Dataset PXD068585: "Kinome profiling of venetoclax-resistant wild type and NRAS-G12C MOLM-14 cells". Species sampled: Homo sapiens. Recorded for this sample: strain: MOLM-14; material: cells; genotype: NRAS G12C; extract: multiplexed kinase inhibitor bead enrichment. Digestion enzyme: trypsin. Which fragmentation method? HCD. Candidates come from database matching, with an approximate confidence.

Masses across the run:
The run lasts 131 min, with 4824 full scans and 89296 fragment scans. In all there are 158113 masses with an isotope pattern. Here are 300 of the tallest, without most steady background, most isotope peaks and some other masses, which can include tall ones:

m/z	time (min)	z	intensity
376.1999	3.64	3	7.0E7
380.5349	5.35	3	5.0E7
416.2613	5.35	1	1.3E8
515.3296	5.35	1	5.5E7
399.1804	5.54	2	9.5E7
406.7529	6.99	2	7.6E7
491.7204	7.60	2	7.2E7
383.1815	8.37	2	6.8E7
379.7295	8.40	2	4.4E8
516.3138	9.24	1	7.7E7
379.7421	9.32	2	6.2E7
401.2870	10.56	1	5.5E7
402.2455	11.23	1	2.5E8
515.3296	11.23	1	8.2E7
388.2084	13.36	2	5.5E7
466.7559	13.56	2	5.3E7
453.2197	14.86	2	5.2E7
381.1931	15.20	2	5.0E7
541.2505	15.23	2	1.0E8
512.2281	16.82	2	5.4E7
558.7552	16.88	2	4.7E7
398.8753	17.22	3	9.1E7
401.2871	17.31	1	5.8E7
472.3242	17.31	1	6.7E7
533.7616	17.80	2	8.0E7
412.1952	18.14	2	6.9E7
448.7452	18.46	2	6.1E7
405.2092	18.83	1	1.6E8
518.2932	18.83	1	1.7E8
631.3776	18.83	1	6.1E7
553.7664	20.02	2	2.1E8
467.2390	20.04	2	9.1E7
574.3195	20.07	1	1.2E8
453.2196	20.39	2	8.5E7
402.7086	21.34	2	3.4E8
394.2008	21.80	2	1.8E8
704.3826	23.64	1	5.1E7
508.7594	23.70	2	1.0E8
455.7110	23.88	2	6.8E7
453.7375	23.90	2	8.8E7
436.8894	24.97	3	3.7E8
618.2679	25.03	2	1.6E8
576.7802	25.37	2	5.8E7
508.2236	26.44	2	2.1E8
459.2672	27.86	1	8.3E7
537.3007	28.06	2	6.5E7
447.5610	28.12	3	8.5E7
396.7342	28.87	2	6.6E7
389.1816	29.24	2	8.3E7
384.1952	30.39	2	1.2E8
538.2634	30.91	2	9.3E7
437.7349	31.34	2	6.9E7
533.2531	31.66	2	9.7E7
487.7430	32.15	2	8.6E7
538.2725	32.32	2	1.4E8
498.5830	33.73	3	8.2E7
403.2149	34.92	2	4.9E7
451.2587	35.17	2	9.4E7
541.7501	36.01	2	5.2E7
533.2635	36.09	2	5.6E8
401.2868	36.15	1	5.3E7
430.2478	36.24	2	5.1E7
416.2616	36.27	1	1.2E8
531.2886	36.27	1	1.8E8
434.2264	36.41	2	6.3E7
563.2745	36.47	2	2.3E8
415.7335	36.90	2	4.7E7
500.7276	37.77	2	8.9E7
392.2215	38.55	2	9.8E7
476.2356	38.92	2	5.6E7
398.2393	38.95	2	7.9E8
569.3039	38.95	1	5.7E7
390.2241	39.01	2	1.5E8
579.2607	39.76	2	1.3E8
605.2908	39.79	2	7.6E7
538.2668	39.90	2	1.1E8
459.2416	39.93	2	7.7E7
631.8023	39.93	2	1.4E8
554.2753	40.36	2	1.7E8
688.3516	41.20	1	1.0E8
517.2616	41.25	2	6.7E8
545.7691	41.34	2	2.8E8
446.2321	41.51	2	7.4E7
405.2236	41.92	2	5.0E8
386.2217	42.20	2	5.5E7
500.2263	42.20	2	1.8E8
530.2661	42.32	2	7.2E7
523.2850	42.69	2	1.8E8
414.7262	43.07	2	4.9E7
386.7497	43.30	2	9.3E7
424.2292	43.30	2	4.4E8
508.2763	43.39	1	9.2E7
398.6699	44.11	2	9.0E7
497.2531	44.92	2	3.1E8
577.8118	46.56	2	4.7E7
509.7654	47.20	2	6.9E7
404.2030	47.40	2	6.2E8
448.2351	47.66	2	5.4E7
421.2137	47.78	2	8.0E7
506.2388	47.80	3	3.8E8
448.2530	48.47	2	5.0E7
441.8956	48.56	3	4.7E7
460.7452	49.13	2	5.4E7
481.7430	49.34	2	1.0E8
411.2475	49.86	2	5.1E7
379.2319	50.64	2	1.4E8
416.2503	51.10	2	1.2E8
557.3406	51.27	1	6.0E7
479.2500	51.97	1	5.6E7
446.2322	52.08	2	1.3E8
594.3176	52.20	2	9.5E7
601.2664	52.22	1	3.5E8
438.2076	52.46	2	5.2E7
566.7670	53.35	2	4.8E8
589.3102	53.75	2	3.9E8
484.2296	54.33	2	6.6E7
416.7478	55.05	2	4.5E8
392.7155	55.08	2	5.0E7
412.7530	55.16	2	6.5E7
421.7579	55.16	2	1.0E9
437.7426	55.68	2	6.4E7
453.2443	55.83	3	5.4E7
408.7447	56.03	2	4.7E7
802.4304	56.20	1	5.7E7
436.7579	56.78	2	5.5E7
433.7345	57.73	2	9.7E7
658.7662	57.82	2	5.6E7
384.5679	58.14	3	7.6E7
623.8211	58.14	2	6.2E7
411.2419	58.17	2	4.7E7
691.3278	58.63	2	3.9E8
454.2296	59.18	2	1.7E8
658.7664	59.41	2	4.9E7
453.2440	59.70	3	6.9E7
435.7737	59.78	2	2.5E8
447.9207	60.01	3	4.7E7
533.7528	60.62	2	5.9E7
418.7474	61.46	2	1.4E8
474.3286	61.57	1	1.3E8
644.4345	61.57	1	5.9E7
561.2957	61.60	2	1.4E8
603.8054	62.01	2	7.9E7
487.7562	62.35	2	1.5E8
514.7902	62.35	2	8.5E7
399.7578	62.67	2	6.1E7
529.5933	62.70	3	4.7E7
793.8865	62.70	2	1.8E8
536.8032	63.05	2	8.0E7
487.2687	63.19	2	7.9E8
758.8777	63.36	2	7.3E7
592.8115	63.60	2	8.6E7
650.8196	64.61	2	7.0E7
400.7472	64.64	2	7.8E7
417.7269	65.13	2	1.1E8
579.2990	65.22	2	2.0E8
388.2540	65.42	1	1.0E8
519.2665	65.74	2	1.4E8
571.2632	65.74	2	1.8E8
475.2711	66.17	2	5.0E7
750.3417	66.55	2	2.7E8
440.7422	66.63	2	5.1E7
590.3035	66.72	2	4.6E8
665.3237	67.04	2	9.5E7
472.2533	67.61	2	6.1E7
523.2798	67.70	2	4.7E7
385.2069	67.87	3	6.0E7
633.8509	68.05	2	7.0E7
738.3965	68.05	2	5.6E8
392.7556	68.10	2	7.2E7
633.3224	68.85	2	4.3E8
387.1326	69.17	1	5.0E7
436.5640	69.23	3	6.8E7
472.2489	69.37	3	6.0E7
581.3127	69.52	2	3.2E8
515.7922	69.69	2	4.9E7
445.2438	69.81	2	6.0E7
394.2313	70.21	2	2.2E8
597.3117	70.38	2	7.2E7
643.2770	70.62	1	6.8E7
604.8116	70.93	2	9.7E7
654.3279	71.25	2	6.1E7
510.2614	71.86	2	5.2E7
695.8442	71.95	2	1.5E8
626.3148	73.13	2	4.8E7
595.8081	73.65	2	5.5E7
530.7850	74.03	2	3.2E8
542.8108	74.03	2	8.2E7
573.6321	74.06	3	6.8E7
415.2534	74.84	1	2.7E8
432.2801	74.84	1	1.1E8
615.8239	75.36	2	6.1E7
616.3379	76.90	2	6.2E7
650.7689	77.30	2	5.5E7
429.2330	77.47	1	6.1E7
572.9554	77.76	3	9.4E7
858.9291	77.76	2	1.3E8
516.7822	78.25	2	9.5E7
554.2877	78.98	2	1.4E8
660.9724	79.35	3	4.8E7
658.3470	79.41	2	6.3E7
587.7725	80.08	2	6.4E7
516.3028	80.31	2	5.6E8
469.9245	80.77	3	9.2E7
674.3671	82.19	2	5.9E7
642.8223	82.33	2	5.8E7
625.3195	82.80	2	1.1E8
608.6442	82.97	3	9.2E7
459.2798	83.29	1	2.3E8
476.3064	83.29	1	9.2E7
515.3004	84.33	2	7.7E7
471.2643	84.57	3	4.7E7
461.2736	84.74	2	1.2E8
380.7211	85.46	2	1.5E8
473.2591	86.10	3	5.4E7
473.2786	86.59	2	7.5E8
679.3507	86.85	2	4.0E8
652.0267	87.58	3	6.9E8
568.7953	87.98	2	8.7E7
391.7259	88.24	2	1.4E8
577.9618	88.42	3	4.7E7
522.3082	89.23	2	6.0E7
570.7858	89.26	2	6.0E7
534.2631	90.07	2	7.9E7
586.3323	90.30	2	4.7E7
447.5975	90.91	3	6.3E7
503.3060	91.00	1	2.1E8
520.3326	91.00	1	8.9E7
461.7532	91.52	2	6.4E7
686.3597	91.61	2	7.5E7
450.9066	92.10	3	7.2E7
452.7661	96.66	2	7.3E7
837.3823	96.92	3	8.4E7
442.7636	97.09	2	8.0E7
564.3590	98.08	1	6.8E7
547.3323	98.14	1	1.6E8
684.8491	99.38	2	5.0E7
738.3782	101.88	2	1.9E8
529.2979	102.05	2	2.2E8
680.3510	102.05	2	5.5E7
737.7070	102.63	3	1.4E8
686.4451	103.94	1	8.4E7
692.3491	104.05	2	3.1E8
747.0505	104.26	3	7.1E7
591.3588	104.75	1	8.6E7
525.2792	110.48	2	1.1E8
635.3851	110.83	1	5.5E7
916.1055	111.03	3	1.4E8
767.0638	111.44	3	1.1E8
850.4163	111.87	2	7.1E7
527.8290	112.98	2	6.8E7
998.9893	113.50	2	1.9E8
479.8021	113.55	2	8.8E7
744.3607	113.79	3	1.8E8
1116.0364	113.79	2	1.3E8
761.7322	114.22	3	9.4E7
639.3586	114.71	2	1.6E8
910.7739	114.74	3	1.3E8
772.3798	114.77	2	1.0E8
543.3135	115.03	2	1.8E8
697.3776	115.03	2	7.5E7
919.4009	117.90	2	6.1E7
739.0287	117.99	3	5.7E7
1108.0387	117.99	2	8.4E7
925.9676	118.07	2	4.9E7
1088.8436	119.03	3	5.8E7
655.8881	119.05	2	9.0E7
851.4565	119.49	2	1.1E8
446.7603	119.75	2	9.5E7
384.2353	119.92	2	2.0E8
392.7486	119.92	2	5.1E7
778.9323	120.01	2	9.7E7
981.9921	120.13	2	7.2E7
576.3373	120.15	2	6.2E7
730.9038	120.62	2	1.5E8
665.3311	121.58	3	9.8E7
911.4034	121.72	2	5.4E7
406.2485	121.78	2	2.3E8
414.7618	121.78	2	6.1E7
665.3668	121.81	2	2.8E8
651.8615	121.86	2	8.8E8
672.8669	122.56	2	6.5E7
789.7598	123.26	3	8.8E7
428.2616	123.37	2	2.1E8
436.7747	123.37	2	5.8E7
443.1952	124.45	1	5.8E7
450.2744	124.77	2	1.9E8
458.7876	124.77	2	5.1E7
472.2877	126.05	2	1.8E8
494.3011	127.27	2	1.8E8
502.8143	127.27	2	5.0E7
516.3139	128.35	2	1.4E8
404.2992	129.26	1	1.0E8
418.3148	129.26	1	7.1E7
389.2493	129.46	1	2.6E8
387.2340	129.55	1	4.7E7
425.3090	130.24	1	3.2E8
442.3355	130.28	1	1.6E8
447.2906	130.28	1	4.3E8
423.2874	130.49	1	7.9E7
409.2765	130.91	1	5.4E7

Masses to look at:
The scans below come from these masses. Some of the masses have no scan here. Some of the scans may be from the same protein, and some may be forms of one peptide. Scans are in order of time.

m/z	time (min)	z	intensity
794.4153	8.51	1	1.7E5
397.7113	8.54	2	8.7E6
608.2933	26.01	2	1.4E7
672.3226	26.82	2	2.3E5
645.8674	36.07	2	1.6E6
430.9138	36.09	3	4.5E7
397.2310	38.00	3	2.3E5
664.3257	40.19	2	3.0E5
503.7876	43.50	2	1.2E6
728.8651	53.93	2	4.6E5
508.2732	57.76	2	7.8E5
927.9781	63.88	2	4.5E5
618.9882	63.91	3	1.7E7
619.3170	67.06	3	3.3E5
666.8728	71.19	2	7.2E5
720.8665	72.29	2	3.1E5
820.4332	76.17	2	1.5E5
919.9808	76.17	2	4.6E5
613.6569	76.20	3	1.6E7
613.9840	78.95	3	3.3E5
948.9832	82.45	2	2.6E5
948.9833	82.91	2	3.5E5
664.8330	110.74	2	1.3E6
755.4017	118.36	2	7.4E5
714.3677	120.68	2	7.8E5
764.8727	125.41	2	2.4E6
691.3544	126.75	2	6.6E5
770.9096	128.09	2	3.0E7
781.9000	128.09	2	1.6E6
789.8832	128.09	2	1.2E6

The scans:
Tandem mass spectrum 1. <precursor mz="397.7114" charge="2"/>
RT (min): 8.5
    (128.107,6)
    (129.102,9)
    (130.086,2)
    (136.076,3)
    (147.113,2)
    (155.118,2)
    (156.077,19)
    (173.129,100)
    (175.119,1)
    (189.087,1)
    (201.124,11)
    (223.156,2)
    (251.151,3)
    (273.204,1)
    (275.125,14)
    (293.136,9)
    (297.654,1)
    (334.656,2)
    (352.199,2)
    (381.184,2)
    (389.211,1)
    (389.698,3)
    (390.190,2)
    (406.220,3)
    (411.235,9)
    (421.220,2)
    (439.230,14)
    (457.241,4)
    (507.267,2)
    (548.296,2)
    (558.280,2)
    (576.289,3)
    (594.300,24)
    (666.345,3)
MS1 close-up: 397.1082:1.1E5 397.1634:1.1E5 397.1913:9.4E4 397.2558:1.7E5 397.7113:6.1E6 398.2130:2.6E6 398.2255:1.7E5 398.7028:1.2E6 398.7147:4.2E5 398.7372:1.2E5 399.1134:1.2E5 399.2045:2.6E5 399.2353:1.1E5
ID: TVSTLHH
Confidence: 99%
Peaks accounted for:
  156.08 y1
  173.13 a2
  189.09 internal-ST
  201.12 b2
  223.16 internal-LH-CO
  251.15 internal-LH
  275.13 y2-H2O
  293.14 y2
  297.65 y5²⁺
  352.20 internal-TLH
  406.22 y3
  439.23 internal-STLH
  507.27 y4
  576.29 y5-H2O
  594.30 y5

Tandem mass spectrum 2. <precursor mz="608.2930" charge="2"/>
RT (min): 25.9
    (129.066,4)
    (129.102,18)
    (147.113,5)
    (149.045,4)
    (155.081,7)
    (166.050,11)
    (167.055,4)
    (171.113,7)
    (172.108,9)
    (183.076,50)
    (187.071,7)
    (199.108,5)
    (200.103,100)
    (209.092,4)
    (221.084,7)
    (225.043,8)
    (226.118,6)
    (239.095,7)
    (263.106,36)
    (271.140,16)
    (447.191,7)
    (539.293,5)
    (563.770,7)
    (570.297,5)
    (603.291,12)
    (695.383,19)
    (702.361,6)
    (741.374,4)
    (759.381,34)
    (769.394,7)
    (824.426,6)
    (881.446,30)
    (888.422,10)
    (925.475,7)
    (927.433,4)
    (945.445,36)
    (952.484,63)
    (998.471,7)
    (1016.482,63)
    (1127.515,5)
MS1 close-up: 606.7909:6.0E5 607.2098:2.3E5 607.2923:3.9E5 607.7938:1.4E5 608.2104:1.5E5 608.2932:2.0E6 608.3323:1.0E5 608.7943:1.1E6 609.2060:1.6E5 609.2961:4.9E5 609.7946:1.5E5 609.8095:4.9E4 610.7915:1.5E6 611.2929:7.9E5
ID: AQAGEGVRPSPM(+15.99)
Confidence: 99%
Peaks accounted for:
  129.07 internal-AG
  172.11 a2
  183.08 b2-NH3
  187.07 internal-GE
  199.11 y2-CH4SO
  200.10 b2
  263.11 y2
  271.14 b3
  447.19 y4
  539.29 y5-CH4SO
  563.77 y11-H2O²⁺
  603.29 y5
  695.38 y7-CH4SO
  702.36 y6
  741.37 y7-H2O
  759.38 y7
  769.39 b8
  824.43 y8-CH4SO
  881.45 y9-CH4SO
  888.42 y8
  927.43 y9-H2O
  945.45 y9
  952.48 y10-CH4SO
  998.47 y10-H2O
  1016.48 y10
  1127.52 y11-NH3

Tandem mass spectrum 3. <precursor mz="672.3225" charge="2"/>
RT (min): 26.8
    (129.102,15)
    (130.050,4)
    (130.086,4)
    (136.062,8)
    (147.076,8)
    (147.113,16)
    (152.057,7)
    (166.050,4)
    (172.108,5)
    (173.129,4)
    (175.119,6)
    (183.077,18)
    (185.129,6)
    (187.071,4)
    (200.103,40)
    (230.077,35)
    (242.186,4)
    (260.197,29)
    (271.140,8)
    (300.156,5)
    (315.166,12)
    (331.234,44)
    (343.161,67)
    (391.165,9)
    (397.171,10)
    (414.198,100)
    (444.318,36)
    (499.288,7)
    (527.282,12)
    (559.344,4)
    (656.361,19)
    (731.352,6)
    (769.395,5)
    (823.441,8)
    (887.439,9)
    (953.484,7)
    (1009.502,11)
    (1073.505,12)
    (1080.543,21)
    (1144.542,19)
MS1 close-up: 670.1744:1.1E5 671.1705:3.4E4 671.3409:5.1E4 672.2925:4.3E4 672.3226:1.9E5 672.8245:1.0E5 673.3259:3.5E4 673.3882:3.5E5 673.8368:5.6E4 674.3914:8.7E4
Relative to scan 2, the neutral mass is about 128.06 Da heavier. The peaks in common include that scan's b2, b3 and b8. Shifted by that mass: scan 2's y2 to 391.17 (y3 here), y5 to 731.35 (y6 here), y7 to 887.44 (y8 here), y9 to 1073.51 (y10 here), y10 to 1144.54 (y11 here).
ID: AQAGEGVRPSPM(+15.99)Q
Confidence: 99%
Peaks accounted for:
  130.05 y1-NH3
  147.08 y1
  172.11 a2
  183.08 b2-NH3
  200.10 b2
  271.14 b3
  343.16 internal-GEGV
  391.17 y3
  414.20 y4-CH4SO
  731.35 y6
  769.40 b8
  823.44 y8-CH4SO
  887.44 y8
  953.48 b10
  1009.50 y10-CH4SO
  1073.51 y10
  1080.54 y11-CH4SO
  1144.54 y11

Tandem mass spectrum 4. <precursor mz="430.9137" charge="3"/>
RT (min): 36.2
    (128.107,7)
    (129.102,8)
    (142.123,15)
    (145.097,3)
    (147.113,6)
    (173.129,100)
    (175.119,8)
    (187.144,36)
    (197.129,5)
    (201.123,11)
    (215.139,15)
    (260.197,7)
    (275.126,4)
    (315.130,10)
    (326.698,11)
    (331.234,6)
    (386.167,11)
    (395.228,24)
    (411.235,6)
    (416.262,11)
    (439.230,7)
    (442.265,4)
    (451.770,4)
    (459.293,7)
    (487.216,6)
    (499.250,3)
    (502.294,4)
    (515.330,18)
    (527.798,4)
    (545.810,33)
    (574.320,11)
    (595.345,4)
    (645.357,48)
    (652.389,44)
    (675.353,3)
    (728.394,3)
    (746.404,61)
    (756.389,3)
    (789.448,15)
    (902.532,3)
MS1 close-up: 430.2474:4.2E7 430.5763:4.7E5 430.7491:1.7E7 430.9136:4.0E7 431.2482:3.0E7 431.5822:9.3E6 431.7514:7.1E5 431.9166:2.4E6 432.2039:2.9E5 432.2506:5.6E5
Compared with scan 1, the neutral mass is about 496.31 Da heavier. Recurring here: that scan's b2. Moved by the same mass, divided by the ion's charge: that scan's y1 to 652.39 (y5 here), y2 to 789.45 (y6 here), y3 to 902.53 (y7 here), y5²⁺ to 545.81 (y9²⁺ here).
ID: TVSTLHHVLQR
Confidence: 99%
Peaks accounted for:
  173.13 a2
  175.12 y1
  201.12 b2
  275.13 internal-HH
  326.70 y5²⁺
  395.23 y6²⁺
  416.26 y3
  439.23 internal-STLH
  451.77 y7²⁺
  515.33 y4
  545.81 y9²⁺
  595.35 y10²⁺
  652.39 y5
  789.45 y6
  902.53 y7
Probably co-isolated: ITADQALK (2+, m/z 430.25): y1 147.11, b2 215.14, y2 260.20, y3 331.23, y4 459.29, y5 574.32, y6 645.36, y7 746.40

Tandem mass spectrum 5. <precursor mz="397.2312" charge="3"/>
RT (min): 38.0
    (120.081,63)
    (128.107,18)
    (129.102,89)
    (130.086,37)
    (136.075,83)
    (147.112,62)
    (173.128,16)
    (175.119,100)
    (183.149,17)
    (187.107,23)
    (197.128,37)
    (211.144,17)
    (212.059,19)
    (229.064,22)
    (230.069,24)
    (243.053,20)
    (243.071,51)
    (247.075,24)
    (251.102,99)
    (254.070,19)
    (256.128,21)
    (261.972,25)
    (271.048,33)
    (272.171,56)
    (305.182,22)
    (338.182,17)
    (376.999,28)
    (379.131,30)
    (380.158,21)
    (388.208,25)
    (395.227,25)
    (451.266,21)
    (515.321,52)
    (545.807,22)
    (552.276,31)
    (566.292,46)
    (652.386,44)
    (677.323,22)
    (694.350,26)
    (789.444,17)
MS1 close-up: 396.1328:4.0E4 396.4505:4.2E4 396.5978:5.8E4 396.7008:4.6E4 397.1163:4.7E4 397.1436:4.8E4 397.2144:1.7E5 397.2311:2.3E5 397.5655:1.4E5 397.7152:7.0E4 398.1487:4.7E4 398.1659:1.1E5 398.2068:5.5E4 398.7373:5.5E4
Compared with scan 4, this peptide measures about 101.05 Da lighter. Shared peaks include scan 4's y1, y5, y6, y6²⁺ and y9²⁺.
ID: VSTLHHVLQR
Confidence: 99%
Peaks accounted for:
  175.12 y1
  187.11 b2
  338.18 b6²⁺
  388.21 internal-LHH
  395.23 y6²⁺
  545.81 y9²⁺
  652.39 y5
  789.44 y6

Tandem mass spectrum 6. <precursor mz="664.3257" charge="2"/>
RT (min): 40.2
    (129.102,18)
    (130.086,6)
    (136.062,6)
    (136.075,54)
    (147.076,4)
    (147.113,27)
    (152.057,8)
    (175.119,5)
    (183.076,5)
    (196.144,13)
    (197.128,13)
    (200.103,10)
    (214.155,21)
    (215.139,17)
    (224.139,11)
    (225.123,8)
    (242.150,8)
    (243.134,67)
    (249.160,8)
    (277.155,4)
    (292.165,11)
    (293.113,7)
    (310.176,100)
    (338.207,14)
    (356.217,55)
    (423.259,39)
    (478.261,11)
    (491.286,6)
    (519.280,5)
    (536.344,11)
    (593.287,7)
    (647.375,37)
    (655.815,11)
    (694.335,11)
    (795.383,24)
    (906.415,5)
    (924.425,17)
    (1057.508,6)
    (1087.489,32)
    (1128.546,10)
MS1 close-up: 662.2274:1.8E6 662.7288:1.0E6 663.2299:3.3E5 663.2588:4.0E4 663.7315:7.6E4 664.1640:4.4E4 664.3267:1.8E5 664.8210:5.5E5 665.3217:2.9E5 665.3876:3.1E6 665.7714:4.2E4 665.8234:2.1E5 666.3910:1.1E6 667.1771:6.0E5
ID: AQAGEGVRPSPMQ
Confidence: 30%
Peaks accounted for:
  147.08 y1
  183.08 b2-NH3
  200.10 b2
  655.82 parent-NH3²⁺
  1057.51 y10
  1128.55 y11

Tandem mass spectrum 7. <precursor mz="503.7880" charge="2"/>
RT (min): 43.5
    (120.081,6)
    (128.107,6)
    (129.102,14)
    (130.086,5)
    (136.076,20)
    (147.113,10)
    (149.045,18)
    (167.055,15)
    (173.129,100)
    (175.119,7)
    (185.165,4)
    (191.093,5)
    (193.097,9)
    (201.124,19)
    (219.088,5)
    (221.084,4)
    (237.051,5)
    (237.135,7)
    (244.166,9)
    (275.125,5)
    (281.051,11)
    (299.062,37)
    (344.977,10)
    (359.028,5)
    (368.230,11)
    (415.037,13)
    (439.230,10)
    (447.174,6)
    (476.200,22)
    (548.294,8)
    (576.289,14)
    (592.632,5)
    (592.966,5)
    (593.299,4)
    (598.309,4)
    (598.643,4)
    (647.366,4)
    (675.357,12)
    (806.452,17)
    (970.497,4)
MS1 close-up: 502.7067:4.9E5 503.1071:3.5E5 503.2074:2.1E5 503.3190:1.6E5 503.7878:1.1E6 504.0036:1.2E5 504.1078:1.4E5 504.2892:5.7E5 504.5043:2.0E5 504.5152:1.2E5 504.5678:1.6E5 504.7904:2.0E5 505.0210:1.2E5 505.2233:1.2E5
ID: not identified

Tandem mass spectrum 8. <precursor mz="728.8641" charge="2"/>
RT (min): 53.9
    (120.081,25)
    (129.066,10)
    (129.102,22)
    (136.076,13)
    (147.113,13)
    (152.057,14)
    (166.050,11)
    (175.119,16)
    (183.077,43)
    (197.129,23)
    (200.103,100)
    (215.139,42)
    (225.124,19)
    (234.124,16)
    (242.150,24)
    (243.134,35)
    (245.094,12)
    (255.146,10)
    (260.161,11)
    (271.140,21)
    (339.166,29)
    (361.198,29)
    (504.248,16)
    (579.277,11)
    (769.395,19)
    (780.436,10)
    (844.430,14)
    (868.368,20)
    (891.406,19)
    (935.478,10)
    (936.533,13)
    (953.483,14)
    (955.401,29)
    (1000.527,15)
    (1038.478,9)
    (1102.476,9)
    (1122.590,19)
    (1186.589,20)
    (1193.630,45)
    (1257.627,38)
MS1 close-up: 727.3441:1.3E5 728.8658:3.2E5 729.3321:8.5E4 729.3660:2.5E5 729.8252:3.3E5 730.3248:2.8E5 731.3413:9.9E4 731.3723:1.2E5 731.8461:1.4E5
Compared with scan 3, the neutral mass is about 113.08 Da heavier. Recurring here: scan 3's b2, b3, b8 and b10. Shifted by that mass: that scan's y1 to 260.16 (y2 here), y3 to 504.25 (y4 here), y6 to 844.43 (y7 here), y8 to 1000.53 (y9 here), y10 to 1186.59 (y11 here).
ID: AQAGEGVRPSPM(+15.99)QL
Confidence: 98%
Peaks accounted for:
  129.07 internal-AG
  183.08 b2-NH3
  200.10 b2
  242.15 y2-H2O
  243.13 y2-NH3
  245.09 internal-PM(+15.99)
  260.16 y2
  271.14 b3
  504.25 y4
  769.40 b8
  780.44 y7-CH4SO
  844.43 y7
  935.48 b10-H2O
  936.53 y9-CH4SO
  953.48 b10
  1000.53 y9
  1122.59 y11-CH4SO
  1186.59 y11
  1193.63 y12-CH4SO
  1257.63 y12

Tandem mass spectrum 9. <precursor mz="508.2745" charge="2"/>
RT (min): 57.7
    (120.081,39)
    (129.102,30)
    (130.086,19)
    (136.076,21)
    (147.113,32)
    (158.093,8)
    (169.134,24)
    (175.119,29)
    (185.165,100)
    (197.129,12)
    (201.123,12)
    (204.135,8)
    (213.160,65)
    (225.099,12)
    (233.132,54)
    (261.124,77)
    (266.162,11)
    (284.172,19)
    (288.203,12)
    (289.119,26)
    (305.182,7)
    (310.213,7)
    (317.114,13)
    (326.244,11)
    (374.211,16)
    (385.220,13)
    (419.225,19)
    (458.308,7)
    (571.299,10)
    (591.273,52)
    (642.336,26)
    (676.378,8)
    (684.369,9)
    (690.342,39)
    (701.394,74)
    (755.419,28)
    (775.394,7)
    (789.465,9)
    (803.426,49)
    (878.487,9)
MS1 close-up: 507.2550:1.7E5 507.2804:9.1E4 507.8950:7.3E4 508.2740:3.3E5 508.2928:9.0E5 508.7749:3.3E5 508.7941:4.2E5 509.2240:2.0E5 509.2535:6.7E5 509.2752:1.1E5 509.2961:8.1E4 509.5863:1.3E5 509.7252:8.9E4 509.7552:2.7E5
ID: M(+15.99)LLAWTHK
Confidence: 99%
Peaks accounted for:
  129.10 y1-H2O
  130.09 y1-NH3
  147.11 y1
  197.13 b2-CH4SO
  233.13 a2
  261.12 b2
  266.16 y2-H2O
  284.17 y2
  310.21 b3-CH4SO
  374.21 b3
  385.22 y3
  571.30 y4
  642.34 y5
  755.42 y6

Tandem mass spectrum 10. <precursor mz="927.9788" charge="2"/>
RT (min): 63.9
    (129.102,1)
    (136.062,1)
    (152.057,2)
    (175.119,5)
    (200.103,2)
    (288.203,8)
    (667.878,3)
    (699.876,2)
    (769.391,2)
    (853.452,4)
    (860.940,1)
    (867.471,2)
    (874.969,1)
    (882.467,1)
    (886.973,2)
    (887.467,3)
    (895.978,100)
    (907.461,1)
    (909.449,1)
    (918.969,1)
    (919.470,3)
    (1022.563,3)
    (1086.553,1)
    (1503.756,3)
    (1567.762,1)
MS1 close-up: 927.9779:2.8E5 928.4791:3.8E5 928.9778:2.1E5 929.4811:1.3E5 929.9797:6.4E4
Against scan 2, this peptide measures about 639.37 Da heavier. The peaks in common include scan 2's b2 and b8. Moved by the same mass: that scan's y4 to 1086.55 (y9 here).
ID: AQAGEGVRPSPM(+15.99)QLELR
Confidence: 90%
Peaks accounted for:
  175.12 y1
  200.10 b2
  288.20 y2
  667.88 y12-CH4SO²⁺
  699.88 y12²⁺
  769.39 b8
  895.98 parent-CH4SO²⁺
  918.97 parent-H2O²⁺
  919.47 parent-NH3²⁺
  1022.56 y9-CH4SO
  1086.55 y9
  1503.76 b15-CH4SO
  1567.76 b15

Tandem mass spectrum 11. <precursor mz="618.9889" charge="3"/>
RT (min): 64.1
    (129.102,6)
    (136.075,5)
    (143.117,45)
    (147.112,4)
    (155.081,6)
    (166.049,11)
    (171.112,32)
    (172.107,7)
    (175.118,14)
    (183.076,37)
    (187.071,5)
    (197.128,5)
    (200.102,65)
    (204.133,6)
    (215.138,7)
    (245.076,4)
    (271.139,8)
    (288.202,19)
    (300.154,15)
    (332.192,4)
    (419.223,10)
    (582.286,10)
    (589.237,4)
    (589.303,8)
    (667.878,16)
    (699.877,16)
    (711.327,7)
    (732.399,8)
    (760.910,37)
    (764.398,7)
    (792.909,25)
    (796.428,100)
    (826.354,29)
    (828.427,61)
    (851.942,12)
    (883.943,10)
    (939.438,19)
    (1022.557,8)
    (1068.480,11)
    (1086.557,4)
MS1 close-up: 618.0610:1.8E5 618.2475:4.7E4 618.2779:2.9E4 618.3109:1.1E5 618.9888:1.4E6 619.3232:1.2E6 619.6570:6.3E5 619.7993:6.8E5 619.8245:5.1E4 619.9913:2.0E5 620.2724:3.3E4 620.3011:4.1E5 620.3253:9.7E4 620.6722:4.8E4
The same neutral mass as scan 10, in a different charge state and at about the same time. Recurring here: scan 10's b2, y1, y2, y9 and y12²⁺.
ID: AQAGEGVRPSPM(+15.99)QLELR
Confidence: 90%
Peaks accounted for:
  172.11 a2
  175.12 y1
  183.08 b2-NH3
  200.10 b2
  271.14 b3
  288.20 y2
  667.88 y12-CH4SO²⁺
  699.88 y12²⁺
  732.40 y13-CH4SO²⁺
  760.91 y14-CH4SO²⁺
  764.40 y13²⁺
  792.91 y14²⁺
  796.43 y15-CH4SO²⁺
  828.43 y15²⁺
  883.94 y16-NH3²⁺
  1022.56 y9-CH4SO
  1086.56 y9

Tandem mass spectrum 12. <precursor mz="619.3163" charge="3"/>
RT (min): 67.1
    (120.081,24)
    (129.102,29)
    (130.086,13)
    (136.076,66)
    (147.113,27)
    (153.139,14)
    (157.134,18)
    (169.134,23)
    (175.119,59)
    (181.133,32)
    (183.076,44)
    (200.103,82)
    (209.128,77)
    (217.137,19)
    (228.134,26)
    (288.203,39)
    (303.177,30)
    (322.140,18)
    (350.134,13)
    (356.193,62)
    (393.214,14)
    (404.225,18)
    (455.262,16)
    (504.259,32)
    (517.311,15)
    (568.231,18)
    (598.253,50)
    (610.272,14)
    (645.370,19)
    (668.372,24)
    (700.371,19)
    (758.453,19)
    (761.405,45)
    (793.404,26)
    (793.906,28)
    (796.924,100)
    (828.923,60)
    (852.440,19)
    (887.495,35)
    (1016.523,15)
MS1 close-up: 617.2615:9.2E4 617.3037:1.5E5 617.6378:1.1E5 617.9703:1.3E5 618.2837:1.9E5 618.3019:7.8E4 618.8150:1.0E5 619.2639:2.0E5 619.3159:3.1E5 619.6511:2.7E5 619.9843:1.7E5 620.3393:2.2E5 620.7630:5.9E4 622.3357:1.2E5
Relative to scan 11, this peptide measures about 0.98 Da heavier. Recurring here: that scan's b2, y1 and y2. Moved by the same mass, divided by the ion's charge: scan 11's y12²⁺ to 700.37, y14²⁺ to 793.40, y15²⁺ to 828.92.
ID: AQAGEGVRPSPM(+15.99)Q(+0.98)LELR
Confidence: 75%
Peaks accounted for:
  175.12 y1
  183.08 b2-NH3
  200.10 b2
  209.13 y3²⁺
  288.20 y2
  668.37 y12-CH4SO²⁺
  700.37 y12²⁺
  761.41 y14-CH4SO²⁺
  793.40 y14²⁺
  793.91 y14²⁺ iso1
  796.92 y15-CH4SO²⁺
  828.92 y15²⁺

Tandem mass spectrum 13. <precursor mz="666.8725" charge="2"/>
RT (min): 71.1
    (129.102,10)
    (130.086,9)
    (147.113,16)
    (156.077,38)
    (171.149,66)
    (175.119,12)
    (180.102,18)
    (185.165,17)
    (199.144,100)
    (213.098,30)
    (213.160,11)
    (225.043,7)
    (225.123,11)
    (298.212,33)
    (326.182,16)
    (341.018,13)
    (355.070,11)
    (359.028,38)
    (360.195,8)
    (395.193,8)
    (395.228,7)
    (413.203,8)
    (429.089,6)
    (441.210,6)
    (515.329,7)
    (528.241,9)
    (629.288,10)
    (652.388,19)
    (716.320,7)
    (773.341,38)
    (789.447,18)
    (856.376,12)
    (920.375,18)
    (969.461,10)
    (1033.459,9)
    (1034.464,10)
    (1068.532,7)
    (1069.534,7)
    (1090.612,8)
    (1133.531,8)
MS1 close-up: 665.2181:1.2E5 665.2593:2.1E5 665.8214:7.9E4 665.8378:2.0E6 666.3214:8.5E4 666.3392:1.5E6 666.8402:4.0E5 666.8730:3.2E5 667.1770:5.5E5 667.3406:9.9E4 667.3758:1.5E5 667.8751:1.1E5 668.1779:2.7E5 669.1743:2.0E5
ID: (+42.01)-TVSTLHHVLQR
Confidence: 40%
Peaks accounted for:
  175.12 y1
  225.12 b2-H2O
  395.23 y6²⁺
  413.20 b4-H2O
  515.33 y4
  652.39 y5
  789.45 y6
  1090.61 y9

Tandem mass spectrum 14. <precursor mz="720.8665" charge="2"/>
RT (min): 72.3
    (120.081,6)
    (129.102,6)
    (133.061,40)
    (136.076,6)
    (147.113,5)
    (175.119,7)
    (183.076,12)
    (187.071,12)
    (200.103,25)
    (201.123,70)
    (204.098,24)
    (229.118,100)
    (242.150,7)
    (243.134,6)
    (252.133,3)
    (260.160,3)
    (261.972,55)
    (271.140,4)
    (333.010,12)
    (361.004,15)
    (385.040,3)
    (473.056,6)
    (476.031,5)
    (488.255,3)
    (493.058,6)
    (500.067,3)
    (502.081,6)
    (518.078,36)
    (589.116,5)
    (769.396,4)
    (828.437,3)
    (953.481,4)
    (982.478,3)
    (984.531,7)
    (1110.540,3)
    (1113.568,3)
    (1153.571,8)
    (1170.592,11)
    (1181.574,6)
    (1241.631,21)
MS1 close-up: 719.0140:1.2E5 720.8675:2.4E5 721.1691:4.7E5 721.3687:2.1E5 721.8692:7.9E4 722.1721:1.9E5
Relative to scan 8, the neutral mass is about 16.00 Da lighter. Recurring here: that scan's b2, b3, b8, b10 and y2. Shifted by that mass: that scan's y4 to 488.26, y7 to 828.44, y9 to 984.53, y11 to 1170.59, y12 to 1241.63.
ID: AQAGEGVRPSPMQL
Confidence: 99%
Peaks accounted for:
  183.08 b2-NH3
  200.10 b2
  242.15 y2-H2O
  243.13 y2-NH3
  260.16 y2
  271.14 b3
  488.26 y4
  769.40 b8
  828.44 y7
  953.48 b10
  984.53 y9
  1113.57 y10
  1153.57 y11-NH3
  1170.59 y11
  1181.57 b12
  1241.63 y12

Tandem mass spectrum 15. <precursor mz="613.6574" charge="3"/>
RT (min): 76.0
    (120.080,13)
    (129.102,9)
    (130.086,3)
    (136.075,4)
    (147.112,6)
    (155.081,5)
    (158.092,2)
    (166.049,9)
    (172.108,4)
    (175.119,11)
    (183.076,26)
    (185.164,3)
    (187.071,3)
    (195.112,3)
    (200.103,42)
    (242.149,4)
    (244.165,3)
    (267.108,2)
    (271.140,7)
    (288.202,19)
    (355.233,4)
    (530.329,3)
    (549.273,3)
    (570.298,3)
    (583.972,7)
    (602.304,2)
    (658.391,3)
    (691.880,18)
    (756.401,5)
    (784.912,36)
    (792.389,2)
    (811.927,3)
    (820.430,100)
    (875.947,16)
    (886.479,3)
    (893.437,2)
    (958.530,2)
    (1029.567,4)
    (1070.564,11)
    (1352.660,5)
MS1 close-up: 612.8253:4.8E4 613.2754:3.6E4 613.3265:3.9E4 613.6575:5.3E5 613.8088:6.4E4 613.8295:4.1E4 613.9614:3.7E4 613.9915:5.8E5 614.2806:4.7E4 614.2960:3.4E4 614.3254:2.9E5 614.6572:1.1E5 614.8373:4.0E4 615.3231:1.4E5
Compared with scan 10, the neutral mass is about 15.99 Da lighter. The peaks in common include scan 10's b2, y1 and y2. Shifted by that mass, divided by the ion's charge: scan 10's y9 to 1070.56, y12²⁺ to 691.88.
ID: AQAGEGVRPSPMQLELR
Confidence: 99%
Peaks accounted for:
  158.09 y1-NH3
  172.11 a2
  175.12 y1
  183.08 b2-NH3
  187.07 internal-GE
  200.10 b2
  242.15 internal-QL
  271.14 b3
  288.20 y2
  530.33 y4
  658.39 y5
  691.88 y12²⁺
  756.40 y13²⁺
  784.91 y14²⁺
  820.43 y15²⁺
  875.95 y16-NH3²⁺
  886.48 y7
  1070.56 y9

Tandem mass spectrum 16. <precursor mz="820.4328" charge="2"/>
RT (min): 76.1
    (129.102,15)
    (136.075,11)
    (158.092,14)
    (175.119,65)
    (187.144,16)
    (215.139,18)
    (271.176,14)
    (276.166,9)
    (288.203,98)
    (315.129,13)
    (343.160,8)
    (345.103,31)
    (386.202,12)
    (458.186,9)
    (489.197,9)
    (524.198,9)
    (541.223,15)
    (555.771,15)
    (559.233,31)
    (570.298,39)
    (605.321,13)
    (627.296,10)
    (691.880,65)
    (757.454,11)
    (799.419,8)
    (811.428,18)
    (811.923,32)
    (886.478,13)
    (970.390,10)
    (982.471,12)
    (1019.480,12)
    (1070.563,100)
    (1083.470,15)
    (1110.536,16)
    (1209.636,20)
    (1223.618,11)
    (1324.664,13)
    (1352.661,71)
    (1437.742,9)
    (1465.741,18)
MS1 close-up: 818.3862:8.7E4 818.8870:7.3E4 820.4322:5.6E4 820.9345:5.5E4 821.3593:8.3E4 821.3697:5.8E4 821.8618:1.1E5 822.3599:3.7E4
Compared with scan 15, the neutral mass is about 199.10 Da lighter. The two peak together, so the shorter may have broken off the longer in the ion source. Recurring here: that scan's y1, y2, y7, y9 and y12²⁺.
ID: AGEGVRPSPMQLELR
Confidence: 99%
Peaks accounted for:
  158.09 y1-NH3
  175.12 y1
  271.18 y2-NH3
  288.20 y2
  315.13 b4
  343.16 internal-GEGV
  555.77 b11²⁺
  570.30 b6
  605.32 y10-NH3²⁺
  691.88 y12²⁺
  811.43 parent-H2O²⁺
  811.92 parent-NH3²⁺
  886.48 y7
  982.47 b10
  1070.56 y9
  1110.54 b11
  1209.64 y10-NH3
  1223.62 b12
  1324.66 a13
  1352.66 b13
  1437.74 a14
  1465.74 b14

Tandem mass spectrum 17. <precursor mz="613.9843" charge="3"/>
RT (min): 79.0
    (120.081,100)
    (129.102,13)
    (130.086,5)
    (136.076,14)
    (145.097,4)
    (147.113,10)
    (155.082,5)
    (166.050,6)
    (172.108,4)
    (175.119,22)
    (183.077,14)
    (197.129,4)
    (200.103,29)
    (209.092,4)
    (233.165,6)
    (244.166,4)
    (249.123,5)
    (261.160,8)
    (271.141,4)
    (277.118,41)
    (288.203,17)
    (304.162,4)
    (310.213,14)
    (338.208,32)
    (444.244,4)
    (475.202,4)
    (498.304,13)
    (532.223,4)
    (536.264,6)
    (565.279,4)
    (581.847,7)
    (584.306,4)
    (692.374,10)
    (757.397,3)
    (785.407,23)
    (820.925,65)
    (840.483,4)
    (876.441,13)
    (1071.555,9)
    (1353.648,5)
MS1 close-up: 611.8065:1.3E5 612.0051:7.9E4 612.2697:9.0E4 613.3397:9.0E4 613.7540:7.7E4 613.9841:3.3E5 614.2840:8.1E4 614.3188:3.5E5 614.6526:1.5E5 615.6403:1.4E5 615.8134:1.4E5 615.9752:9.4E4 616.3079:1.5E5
Relative to scan 15, the neutral mass is about 0.98 Da heavier. Shared peaks include that scan's b2, b3, y1 and y2. Shifted by that mass, divided by the ion's charge: scan 15's y9 to 1071.56, y12²⁺ to 692.37, y14²⁺ to 785.41, y15²⁺ to 820.93.
ID: AQAGEGVRPSPMQ(+0.98)LELR
Confidence: 75%
Peaks accounted for:
  172.11 a2
  175.12 y1
  183.08 b2-NH3
  200.10 b2
  271.14 b3
  288.20 y2
  692.37 y12²⁺
  785.41 y14²⁺
  820.93 y15²⁺
  876.44 y16-NH3²⁺
  1071.56 y9

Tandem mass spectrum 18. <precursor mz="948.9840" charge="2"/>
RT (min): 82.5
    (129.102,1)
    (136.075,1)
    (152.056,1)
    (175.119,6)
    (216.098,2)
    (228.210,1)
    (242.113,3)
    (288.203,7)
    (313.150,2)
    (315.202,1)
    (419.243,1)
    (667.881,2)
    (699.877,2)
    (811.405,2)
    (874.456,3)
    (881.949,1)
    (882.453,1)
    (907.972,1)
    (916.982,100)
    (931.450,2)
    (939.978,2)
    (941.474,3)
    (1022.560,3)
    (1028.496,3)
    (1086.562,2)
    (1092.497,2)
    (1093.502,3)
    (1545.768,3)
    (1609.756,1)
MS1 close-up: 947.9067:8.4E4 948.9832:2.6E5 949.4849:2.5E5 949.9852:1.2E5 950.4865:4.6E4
ID: (+42.01)-AQAGEGVRPSPM(+15.99)QLELR
Confidence: 40%
Peaks accounted for:
  175.12 y1
  242.11 b2
  288.20 y2
  313.15 b3
  667.88 y12-CH4SO²⁺
  699.88 y12²⁺
  811.41 b8
  916.98 parent-CH4SO²⁺
  939.98 parent-H2O²⁺
  1022.56 y9-CH4SO
  1086.56 y9
  1545.77 b15-CH4SO
  1609.76 b15

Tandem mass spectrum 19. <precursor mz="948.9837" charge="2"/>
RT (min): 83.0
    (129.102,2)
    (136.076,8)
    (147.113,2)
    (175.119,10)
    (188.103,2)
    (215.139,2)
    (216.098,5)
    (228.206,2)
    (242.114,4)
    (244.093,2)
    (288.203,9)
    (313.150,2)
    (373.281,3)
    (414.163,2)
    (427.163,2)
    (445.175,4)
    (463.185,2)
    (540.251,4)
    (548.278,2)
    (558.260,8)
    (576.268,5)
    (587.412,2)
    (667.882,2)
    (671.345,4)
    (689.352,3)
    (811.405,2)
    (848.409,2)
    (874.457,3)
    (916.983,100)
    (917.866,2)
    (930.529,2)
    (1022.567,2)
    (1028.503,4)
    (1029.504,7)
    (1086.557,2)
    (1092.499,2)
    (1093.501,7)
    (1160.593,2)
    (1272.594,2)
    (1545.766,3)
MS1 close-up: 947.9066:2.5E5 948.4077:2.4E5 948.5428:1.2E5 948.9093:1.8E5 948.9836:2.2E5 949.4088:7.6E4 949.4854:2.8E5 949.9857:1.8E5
ID: (+42.01)-AQAGEGVRPSPM(+15.99)QLELR
Confidence: 40%
Peaks accounted for:
  175.12 y1
  242.11 b2
  288.20 y2
  313.15 b3
  811.41 b8
  916.98 parent-CH4SO²⁺
  1022.57 y9-CH4SO
  1086.56 y9
  1545.77 b15-CH4SO

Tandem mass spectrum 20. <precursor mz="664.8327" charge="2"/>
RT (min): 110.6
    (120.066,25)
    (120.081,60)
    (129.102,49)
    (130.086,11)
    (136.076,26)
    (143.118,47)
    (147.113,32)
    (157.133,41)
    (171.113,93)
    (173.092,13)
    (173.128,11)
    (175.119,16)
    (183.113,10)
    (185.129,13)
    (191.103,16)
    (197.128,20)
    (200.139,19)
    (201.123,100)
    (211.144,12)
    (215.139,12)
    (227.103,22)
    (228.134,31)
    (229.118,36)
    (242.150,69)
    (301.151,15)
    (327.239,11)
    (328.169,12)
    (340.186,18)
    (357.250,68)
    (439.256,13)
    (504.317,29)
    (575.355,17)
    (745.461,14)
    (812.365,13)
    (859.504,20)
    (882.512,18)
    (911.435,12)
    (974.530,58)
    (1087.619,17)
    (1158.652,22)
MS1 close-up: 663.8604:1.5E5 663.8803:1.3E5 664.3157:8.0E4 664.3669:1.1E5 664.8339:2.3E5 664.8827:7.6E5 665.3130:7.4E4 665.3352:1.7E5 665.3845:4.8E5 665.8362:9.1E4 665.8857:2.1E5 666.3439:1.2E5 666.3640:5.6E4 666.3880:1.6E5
ID: DIEDPEIVVQAT
Confidence: 90%
Peaks accounted for:
  120.07 y1
  173.09 y2-H2O
  191.10 y2
  201.12 a2
  229.12 b2
  301.15 y3-H2O
  340.19 internal-PEI
  439.26 internal-PEIV
  812.37 b7
  911.44 b8

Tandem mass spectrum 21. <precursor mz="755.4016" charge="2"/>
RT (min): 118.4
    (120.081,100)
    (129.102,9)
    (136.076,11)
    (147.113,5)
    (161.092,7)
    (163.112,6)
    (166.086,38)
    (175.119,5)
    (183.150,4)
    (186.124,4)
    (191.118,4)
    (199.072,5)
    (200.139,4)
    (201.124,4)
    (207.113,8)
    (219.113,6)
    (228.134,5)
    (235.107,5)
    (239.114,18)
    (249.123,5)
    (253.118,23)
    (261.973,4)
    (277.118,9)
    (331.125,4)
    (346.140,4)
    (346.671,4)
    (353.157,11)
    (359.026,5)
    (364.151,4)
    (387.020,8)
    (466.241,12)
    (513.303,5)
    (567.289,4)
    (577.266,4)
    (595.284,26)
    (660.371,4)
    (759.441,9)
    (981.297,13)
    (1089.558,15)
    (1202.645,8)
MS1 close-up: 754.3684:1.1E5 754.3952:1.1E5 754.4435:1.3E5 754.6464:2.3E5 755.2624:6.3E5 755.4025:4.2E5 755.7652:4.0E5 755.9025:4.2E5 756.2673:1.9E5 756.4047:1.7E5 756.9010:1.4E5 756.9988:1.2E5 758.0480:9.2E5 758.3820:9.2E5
ID: KVDAVFVGTGDLFAA
Confidence: 90%
Peaks accounted for:
  120.08 Imm-F
  161.09 y2
  331.13 internal-GTGD
  513.30 b5
  660.37 b6
  759.44 b7
  1089.56 b11
  1202.65 b12

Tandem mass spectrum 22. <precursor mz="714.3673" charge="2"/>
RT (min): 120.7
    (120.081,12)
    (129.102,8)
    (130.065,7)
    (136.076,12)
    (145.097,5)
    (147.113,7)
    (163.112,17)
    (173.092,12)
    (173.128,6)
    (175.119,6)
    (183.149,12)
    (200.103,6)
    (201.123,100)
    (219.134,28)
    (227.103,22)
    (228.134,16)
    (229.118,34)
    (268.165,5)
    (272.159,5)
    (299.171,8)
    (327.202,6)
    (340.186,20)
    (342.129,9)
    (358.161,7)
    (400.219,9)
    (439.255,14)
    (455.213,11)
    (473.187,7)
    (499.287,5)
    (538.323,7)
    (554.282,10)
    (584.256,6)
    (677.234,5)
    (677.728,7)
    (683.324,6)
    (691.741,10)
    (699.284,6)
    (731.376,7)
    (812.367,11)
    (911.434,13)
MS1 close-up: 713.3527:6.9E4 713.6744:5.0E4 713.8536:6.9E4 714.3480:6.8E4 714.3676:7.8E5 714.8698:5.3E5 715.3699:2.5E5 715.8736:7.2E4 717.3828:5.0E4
Against scan 20, this peptide measures about 99.07 Da heavier. Shared peaks include that scan's b2, b7 and b8. Shifted by that mass: that scan's y1 to 219.13 (y2 here).
ID: DIEDPEIVVQATV
Confidence: 99%
Peaks accounted for:
  145.10 internal-AT-CO
  173.09 internal-AT
  200.10 internal-QA
  201.12 a2
  219.13 y2
  227.10 internal-PE
  228.13 internal-VQ
  229.12 b2
  272.16 y3-H2O
  299.17 internal-VQA
  327.20 internal-VVQ
  340.19 internal-PEI
  342.13 internal-EDP
  358.16 b3
  400.22 y4-H2O
  439.26 internal-PEIV
  455.21 internal-IEDP
  473.19 b4
  499.29 y5-H2O
  538.32 internal-PEIVV
  699.28 b6
  812.37 b7
  911.43 b8

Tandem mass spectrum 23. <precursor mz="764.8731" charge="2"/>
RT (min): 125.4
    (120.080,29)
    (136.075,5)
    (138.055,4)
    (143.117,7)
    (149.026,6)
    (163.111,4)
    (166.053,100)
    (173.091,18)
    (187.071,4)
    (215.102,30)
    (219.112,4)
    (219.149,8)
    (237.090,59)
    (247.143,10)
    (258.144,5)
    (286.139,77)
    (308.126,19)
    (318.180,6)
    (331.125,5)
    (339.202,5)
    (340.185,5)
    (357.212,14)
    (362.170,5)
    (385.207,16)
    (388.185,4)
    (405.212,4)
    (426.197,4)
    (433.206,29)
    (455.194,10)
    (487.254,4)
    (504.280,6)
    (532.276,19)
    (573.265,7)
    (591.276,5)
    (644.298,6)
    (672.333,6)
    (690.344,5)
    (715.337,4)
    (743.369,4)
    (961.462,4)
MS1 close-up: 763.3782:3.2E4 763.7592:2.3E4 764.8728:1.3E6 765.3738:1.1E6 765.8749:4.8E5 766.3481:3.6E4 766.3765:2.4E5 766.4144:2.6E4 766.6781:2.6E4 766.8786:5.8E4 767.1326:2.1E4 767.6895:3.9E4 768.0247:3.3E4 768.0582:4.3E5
ID: VDAVFVGTGDLFAAM(+15.99)
Confidence: 99%
Peaks accounted for:
  120.08 Imm-F
  166.05 y1
  173.09 y2-CH4SO
  187.07 internal-DA
  215.10 b2
  219.11 internal-FA
  219.15 internal-VF-CO
  237.09 y2
  247.14 internal-VF
  258.14 a3
  286.14 b3
  308.13 y3
  318.18 internal-AVF
  331.13 internal-GTGD
  357.21 a4
  385.21 b4
  405.21 internal-FVGT
  433.21 internal-DAVF
  455.19 y4
  504.28 a5
  532.28 b5
  961.46 b10

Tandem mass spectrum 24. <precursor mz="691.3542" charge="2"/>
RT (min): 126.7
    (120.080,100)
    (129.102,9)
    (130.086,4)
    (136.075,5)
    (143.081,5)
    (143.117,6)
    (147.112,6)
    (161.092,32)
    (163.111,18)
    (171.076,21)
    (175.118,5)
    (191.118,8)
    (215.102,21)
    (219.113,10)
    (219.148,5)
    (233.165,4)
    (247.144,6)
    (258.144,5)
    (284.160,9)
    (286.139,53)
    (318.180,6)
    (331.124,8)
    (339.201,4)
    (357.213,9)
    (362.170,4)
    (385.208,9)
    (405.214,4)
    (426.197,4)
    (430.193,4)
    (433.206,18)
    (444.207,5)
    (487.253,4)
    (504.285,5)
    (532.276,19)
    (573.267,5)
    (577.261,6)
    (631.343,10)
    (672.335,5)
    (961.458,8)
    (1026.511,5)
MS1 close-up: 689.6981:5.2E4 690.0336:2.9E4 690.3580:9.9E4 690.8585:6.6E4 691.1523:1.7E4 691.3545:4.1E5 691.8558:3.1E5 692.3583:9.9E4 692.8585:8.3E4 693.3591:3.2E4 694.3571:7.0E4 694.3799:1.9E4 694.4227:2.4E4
Relative to scan 21, this peptide measures about 128.09 Da lighter. Shared peaks include scan 21's y2. Shifted by that mass: scan 21's b5 to 385.21 (b4 here), b6 to 532.28 (b5 here), b7 to 631.34 (b6 here), b11 to 961.46 (b10 here).
ID: VDAVFVGTGDLFAA
Confidence: 99%
Peaks accounted for:
  120.08 Imm-F
  143.08 y2-H2O
  161.09 y2
  191.12 internal-FA-CO
  215.10 b2
  219.11 internal-FA
  219.15 internal-VF-CO
  247.14 internal-VF
  258.14 a3
  286.14 b3
  318.18 internal-AVF
  331.12 internal-GTGD
  357.21 a4
  385.21 b4
  405.21 internal-FVGT
  433.21 internal-DAVF
  532.28 b5
  631.34 b6
  961.46 b10

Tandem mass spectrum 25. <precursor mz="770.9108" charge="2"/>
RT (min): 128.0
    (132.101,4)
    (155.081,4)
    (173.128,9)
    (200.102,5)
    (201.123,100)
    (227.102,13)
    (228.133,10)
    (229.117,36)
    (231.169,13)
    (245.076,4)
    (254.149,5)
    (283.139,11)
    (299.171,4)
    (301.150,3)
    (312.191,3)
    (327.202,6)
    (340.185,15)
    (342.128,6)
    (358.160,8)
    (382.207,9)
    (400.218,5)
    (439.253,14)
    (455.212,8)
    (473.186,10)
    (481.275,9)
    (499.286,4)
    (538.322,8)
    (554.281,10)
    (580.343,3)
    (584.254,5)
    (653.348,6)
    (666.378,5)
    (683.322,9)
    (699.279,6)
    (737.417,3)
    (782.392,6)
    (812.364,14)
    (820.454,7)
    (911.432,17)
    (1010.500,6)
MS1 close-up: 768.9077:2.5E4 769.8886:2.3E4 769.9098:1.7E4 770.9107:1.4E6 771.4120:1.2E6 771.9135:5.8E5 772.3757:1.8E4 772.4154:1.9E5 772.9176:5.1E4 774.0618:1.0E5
Relative to scan 22, the neutral mass is about 113.09 Da heavier. Recurring here: scan 22's b2, b3, b4, b6, b7 and b8.
ID: DIEDPEIVVQATVL
Confidence: 99%
Peaks accounted for:
  132.10 y1
  200.10 internal-QA
  201.12 a2
  227.10 internal-PE
  228.13 internal-VQ
  229.12 b2
  231.17 y2
  245.08 internal-ED
  283.14 internal-QAT-H2O
  299.17 internal-VQA
  301.15 internal-QAT
  327.20 internal-VVQ
  340.19 internal-PEI
  342.13 internal-EDP
  358.16 b3
  400.22 internal-VQAT
  439.25 internal-PEIV
  455.21 internal-IEDP
  473.19 b4
  538.32 internal-PEIVV
  666.38 internal-PEIVVQ
  699.28 b6
  812.36 b7
  911.43 b8
  1010.50 b9

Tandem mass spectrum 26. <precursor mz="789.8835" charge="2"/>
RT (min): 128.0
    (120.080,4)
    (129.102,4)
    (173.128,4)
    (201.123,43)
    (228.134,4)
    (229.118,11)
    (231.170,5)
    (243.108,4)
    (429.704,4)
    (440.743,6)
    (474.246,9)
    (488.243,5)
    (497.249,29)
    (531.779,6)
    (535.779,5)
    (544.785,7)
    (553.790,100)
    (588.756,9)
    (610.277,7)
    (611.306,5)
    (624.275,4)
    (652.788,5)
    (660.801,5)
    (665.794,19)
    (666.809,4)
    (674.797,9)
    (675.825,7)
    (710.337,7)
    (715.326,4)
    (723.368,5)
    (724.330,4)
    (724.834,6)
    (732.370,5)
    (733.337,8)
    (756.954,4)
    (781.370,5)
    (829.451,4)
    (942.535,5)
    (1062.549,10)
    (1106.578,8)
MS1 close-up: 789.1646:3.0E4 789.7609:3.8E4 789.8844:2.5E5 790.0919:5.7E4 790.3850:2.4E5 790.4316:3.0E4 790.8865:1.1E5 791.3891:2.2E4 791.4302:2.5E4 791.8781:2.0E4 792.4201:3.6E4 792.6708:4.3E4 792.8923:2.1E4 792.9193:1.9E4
ID: DIEDPEIVVQATVL plus a calcium ion in place of two protons (+37.947 Da), site not determined
Confidence: 40%
Peaks accounted for:
  201.12 a2
  229.12 b2
  231.17 y2
  781.37 parent-NH3²⁺
  1106.58 y10

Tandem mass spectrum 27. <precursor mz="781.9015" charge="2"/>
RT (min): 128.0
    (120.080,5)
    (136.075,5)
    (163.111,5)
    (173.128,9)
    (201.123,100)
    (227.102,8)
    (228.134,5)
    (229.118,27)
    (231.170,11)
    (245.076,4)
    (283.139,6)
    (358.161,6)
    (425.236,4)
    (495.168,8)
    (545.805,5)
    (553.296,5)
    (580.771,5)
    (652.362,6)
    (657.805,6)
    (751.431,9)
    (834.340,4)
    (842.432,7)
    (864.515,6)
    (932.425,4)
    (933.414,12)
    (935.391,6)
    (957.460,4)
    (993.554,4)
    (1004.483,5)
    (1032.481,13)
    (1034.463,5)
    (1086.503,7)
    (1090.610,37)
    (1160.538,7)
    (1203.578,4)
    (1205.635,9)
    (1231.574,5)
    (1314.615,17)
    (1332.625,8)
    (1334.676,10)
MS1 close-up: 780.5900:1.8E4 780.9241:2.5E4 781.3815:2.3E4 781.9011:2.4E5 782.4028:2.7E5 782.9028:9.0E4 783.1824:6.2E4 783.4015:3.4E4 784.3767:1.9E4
Against scan 25, the neutral mass is about 21.98 Da heavier. Shared peaks include that scan's b2, b3 and y2. Shifted by that mass: scan 25's b7 to 834.34, b8 to 933.41, b9 to 1032.48.
ID: DIEDPEIVVQATVL, carrying a sodium ion in place of a proton (+21.982 Da) at an undetermined site
Confidence: 90%
Peaks accounted for:
  201.12 a2
  228.13 internal-VQ
  229.12 b2
  231.17 y2
  245.08 internal-ED
  358.16 b3
  834.34 b7
  933.41 b8
  993.55 y9
  1004.48 a9
  1032.48 b9
  1090.61 y10
  1160.54 b10
  1203.58 a11
  1205.64 y11
  1231.57 b11
  1314.62 b12-H2O
  1332.63 b12
  1334.68 y12

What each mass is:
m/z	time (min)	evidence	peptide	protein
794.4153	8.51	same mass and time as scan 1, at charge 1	TVSTLHH	PDXK
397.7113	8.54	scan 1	TVSTLHH	PDXK
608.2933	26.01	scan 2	AQAGEGVRPSPM(+15.99)	PDXK
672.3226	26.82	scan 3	AQAGEGVRPSPM(+15.99)Q	PDXK
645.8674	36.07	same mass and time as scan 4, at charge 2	TVSTLHHVLQR	PDXK
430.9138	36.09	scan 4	TVSTLHHVLQR	PDXK
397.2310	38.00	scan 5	VSTLHHVLQR	PDXK
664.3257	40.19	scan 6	AQAGEGVRPSPMQ (only a guess)	PDXK, if the peptide is right
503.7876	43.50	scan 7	not assigned	-
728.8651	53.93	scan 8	AQAGEGVRPSPM(+15.99)QL	PDXK
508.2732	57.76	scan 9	M(+15.99)LLAWTHK	PDXK
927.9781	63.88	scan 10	AQAGEGVRPSPM(+15.99)QLELR	PDXK
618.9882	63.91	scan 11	AQAGEGVRPSPM(+15.99)QLELR	PDXK
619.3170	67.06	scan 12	AQAGEGVRPSPM(+15.99)Q(+0.98)LELR (uncertain)	PDXK, if the peptide is right
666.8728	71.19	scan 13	(+42.01)-TVSTLHHVLQR (only a guess)	PDXK, if the peptide is right
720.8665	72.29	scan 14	AQAGEGVRPSPMQL	PDXK
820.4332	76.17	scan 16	AGEGVRPSPMQLELR	PDXK
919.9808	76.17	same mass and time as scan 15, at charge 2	AQAGEGVRPSPMQLELR	PDXK
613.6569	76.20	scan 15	AQAGEGVRPSPMQLELR	PDXK
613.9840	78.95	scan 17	AQAGEGVRPSPMQ(+0.98)LELR (uncertain)	PDXK, if the peptide is right
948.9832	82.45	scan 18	(+42.01)-AQAGEGVRPSPM(+15.99)QLELR (only a guess)	PDXK, if the peptide is right
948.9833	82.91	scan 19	(+42.01)-AQAGEGVRPSPM(+15.99)QLELR (only a guess)	PDXK, if the peptide is right
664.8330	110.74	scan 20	DIEDPEIVVQAT	PDXK
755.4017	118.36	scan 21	KVDAVFVGTGDLFAA	PDXK
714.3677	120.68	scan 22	DIEDPEIVVQATV	PDXK
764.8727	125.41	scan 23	VDAVFVGTGDLFAAM(+15.99)	PDXK
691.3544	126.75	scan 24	VDAVFVGTGDLFAA	PDXK
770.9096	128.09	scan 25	DIEDPEIVVQATVL	PDXK
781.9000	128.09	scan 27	DIEDPEIVVQATVL + a sodium ion in place of a proton (+21.982 Da) (site open)	PDXK
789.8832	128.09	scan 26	DIEDPEIVVQATVL plus a calcium ion in place of two protons (+37.947 Da), site not determined (only a guess)	PDXK, if the peptide is right

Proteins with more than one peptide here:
- Scans 1, 2, 3, 4, 5, 8, 9, 10, 11, 14, 15, 16, 20, 21, 22, 23, 24, 25 and 27: 15 peptides of Pyridoxal kinase (PDXK, O00764). These scans cover residues 225-247, 259-269, 276-292 and 299-312 of its 312 residues. Scans 6, 12, 13, 17, 18, 19 and 26 may belong here too.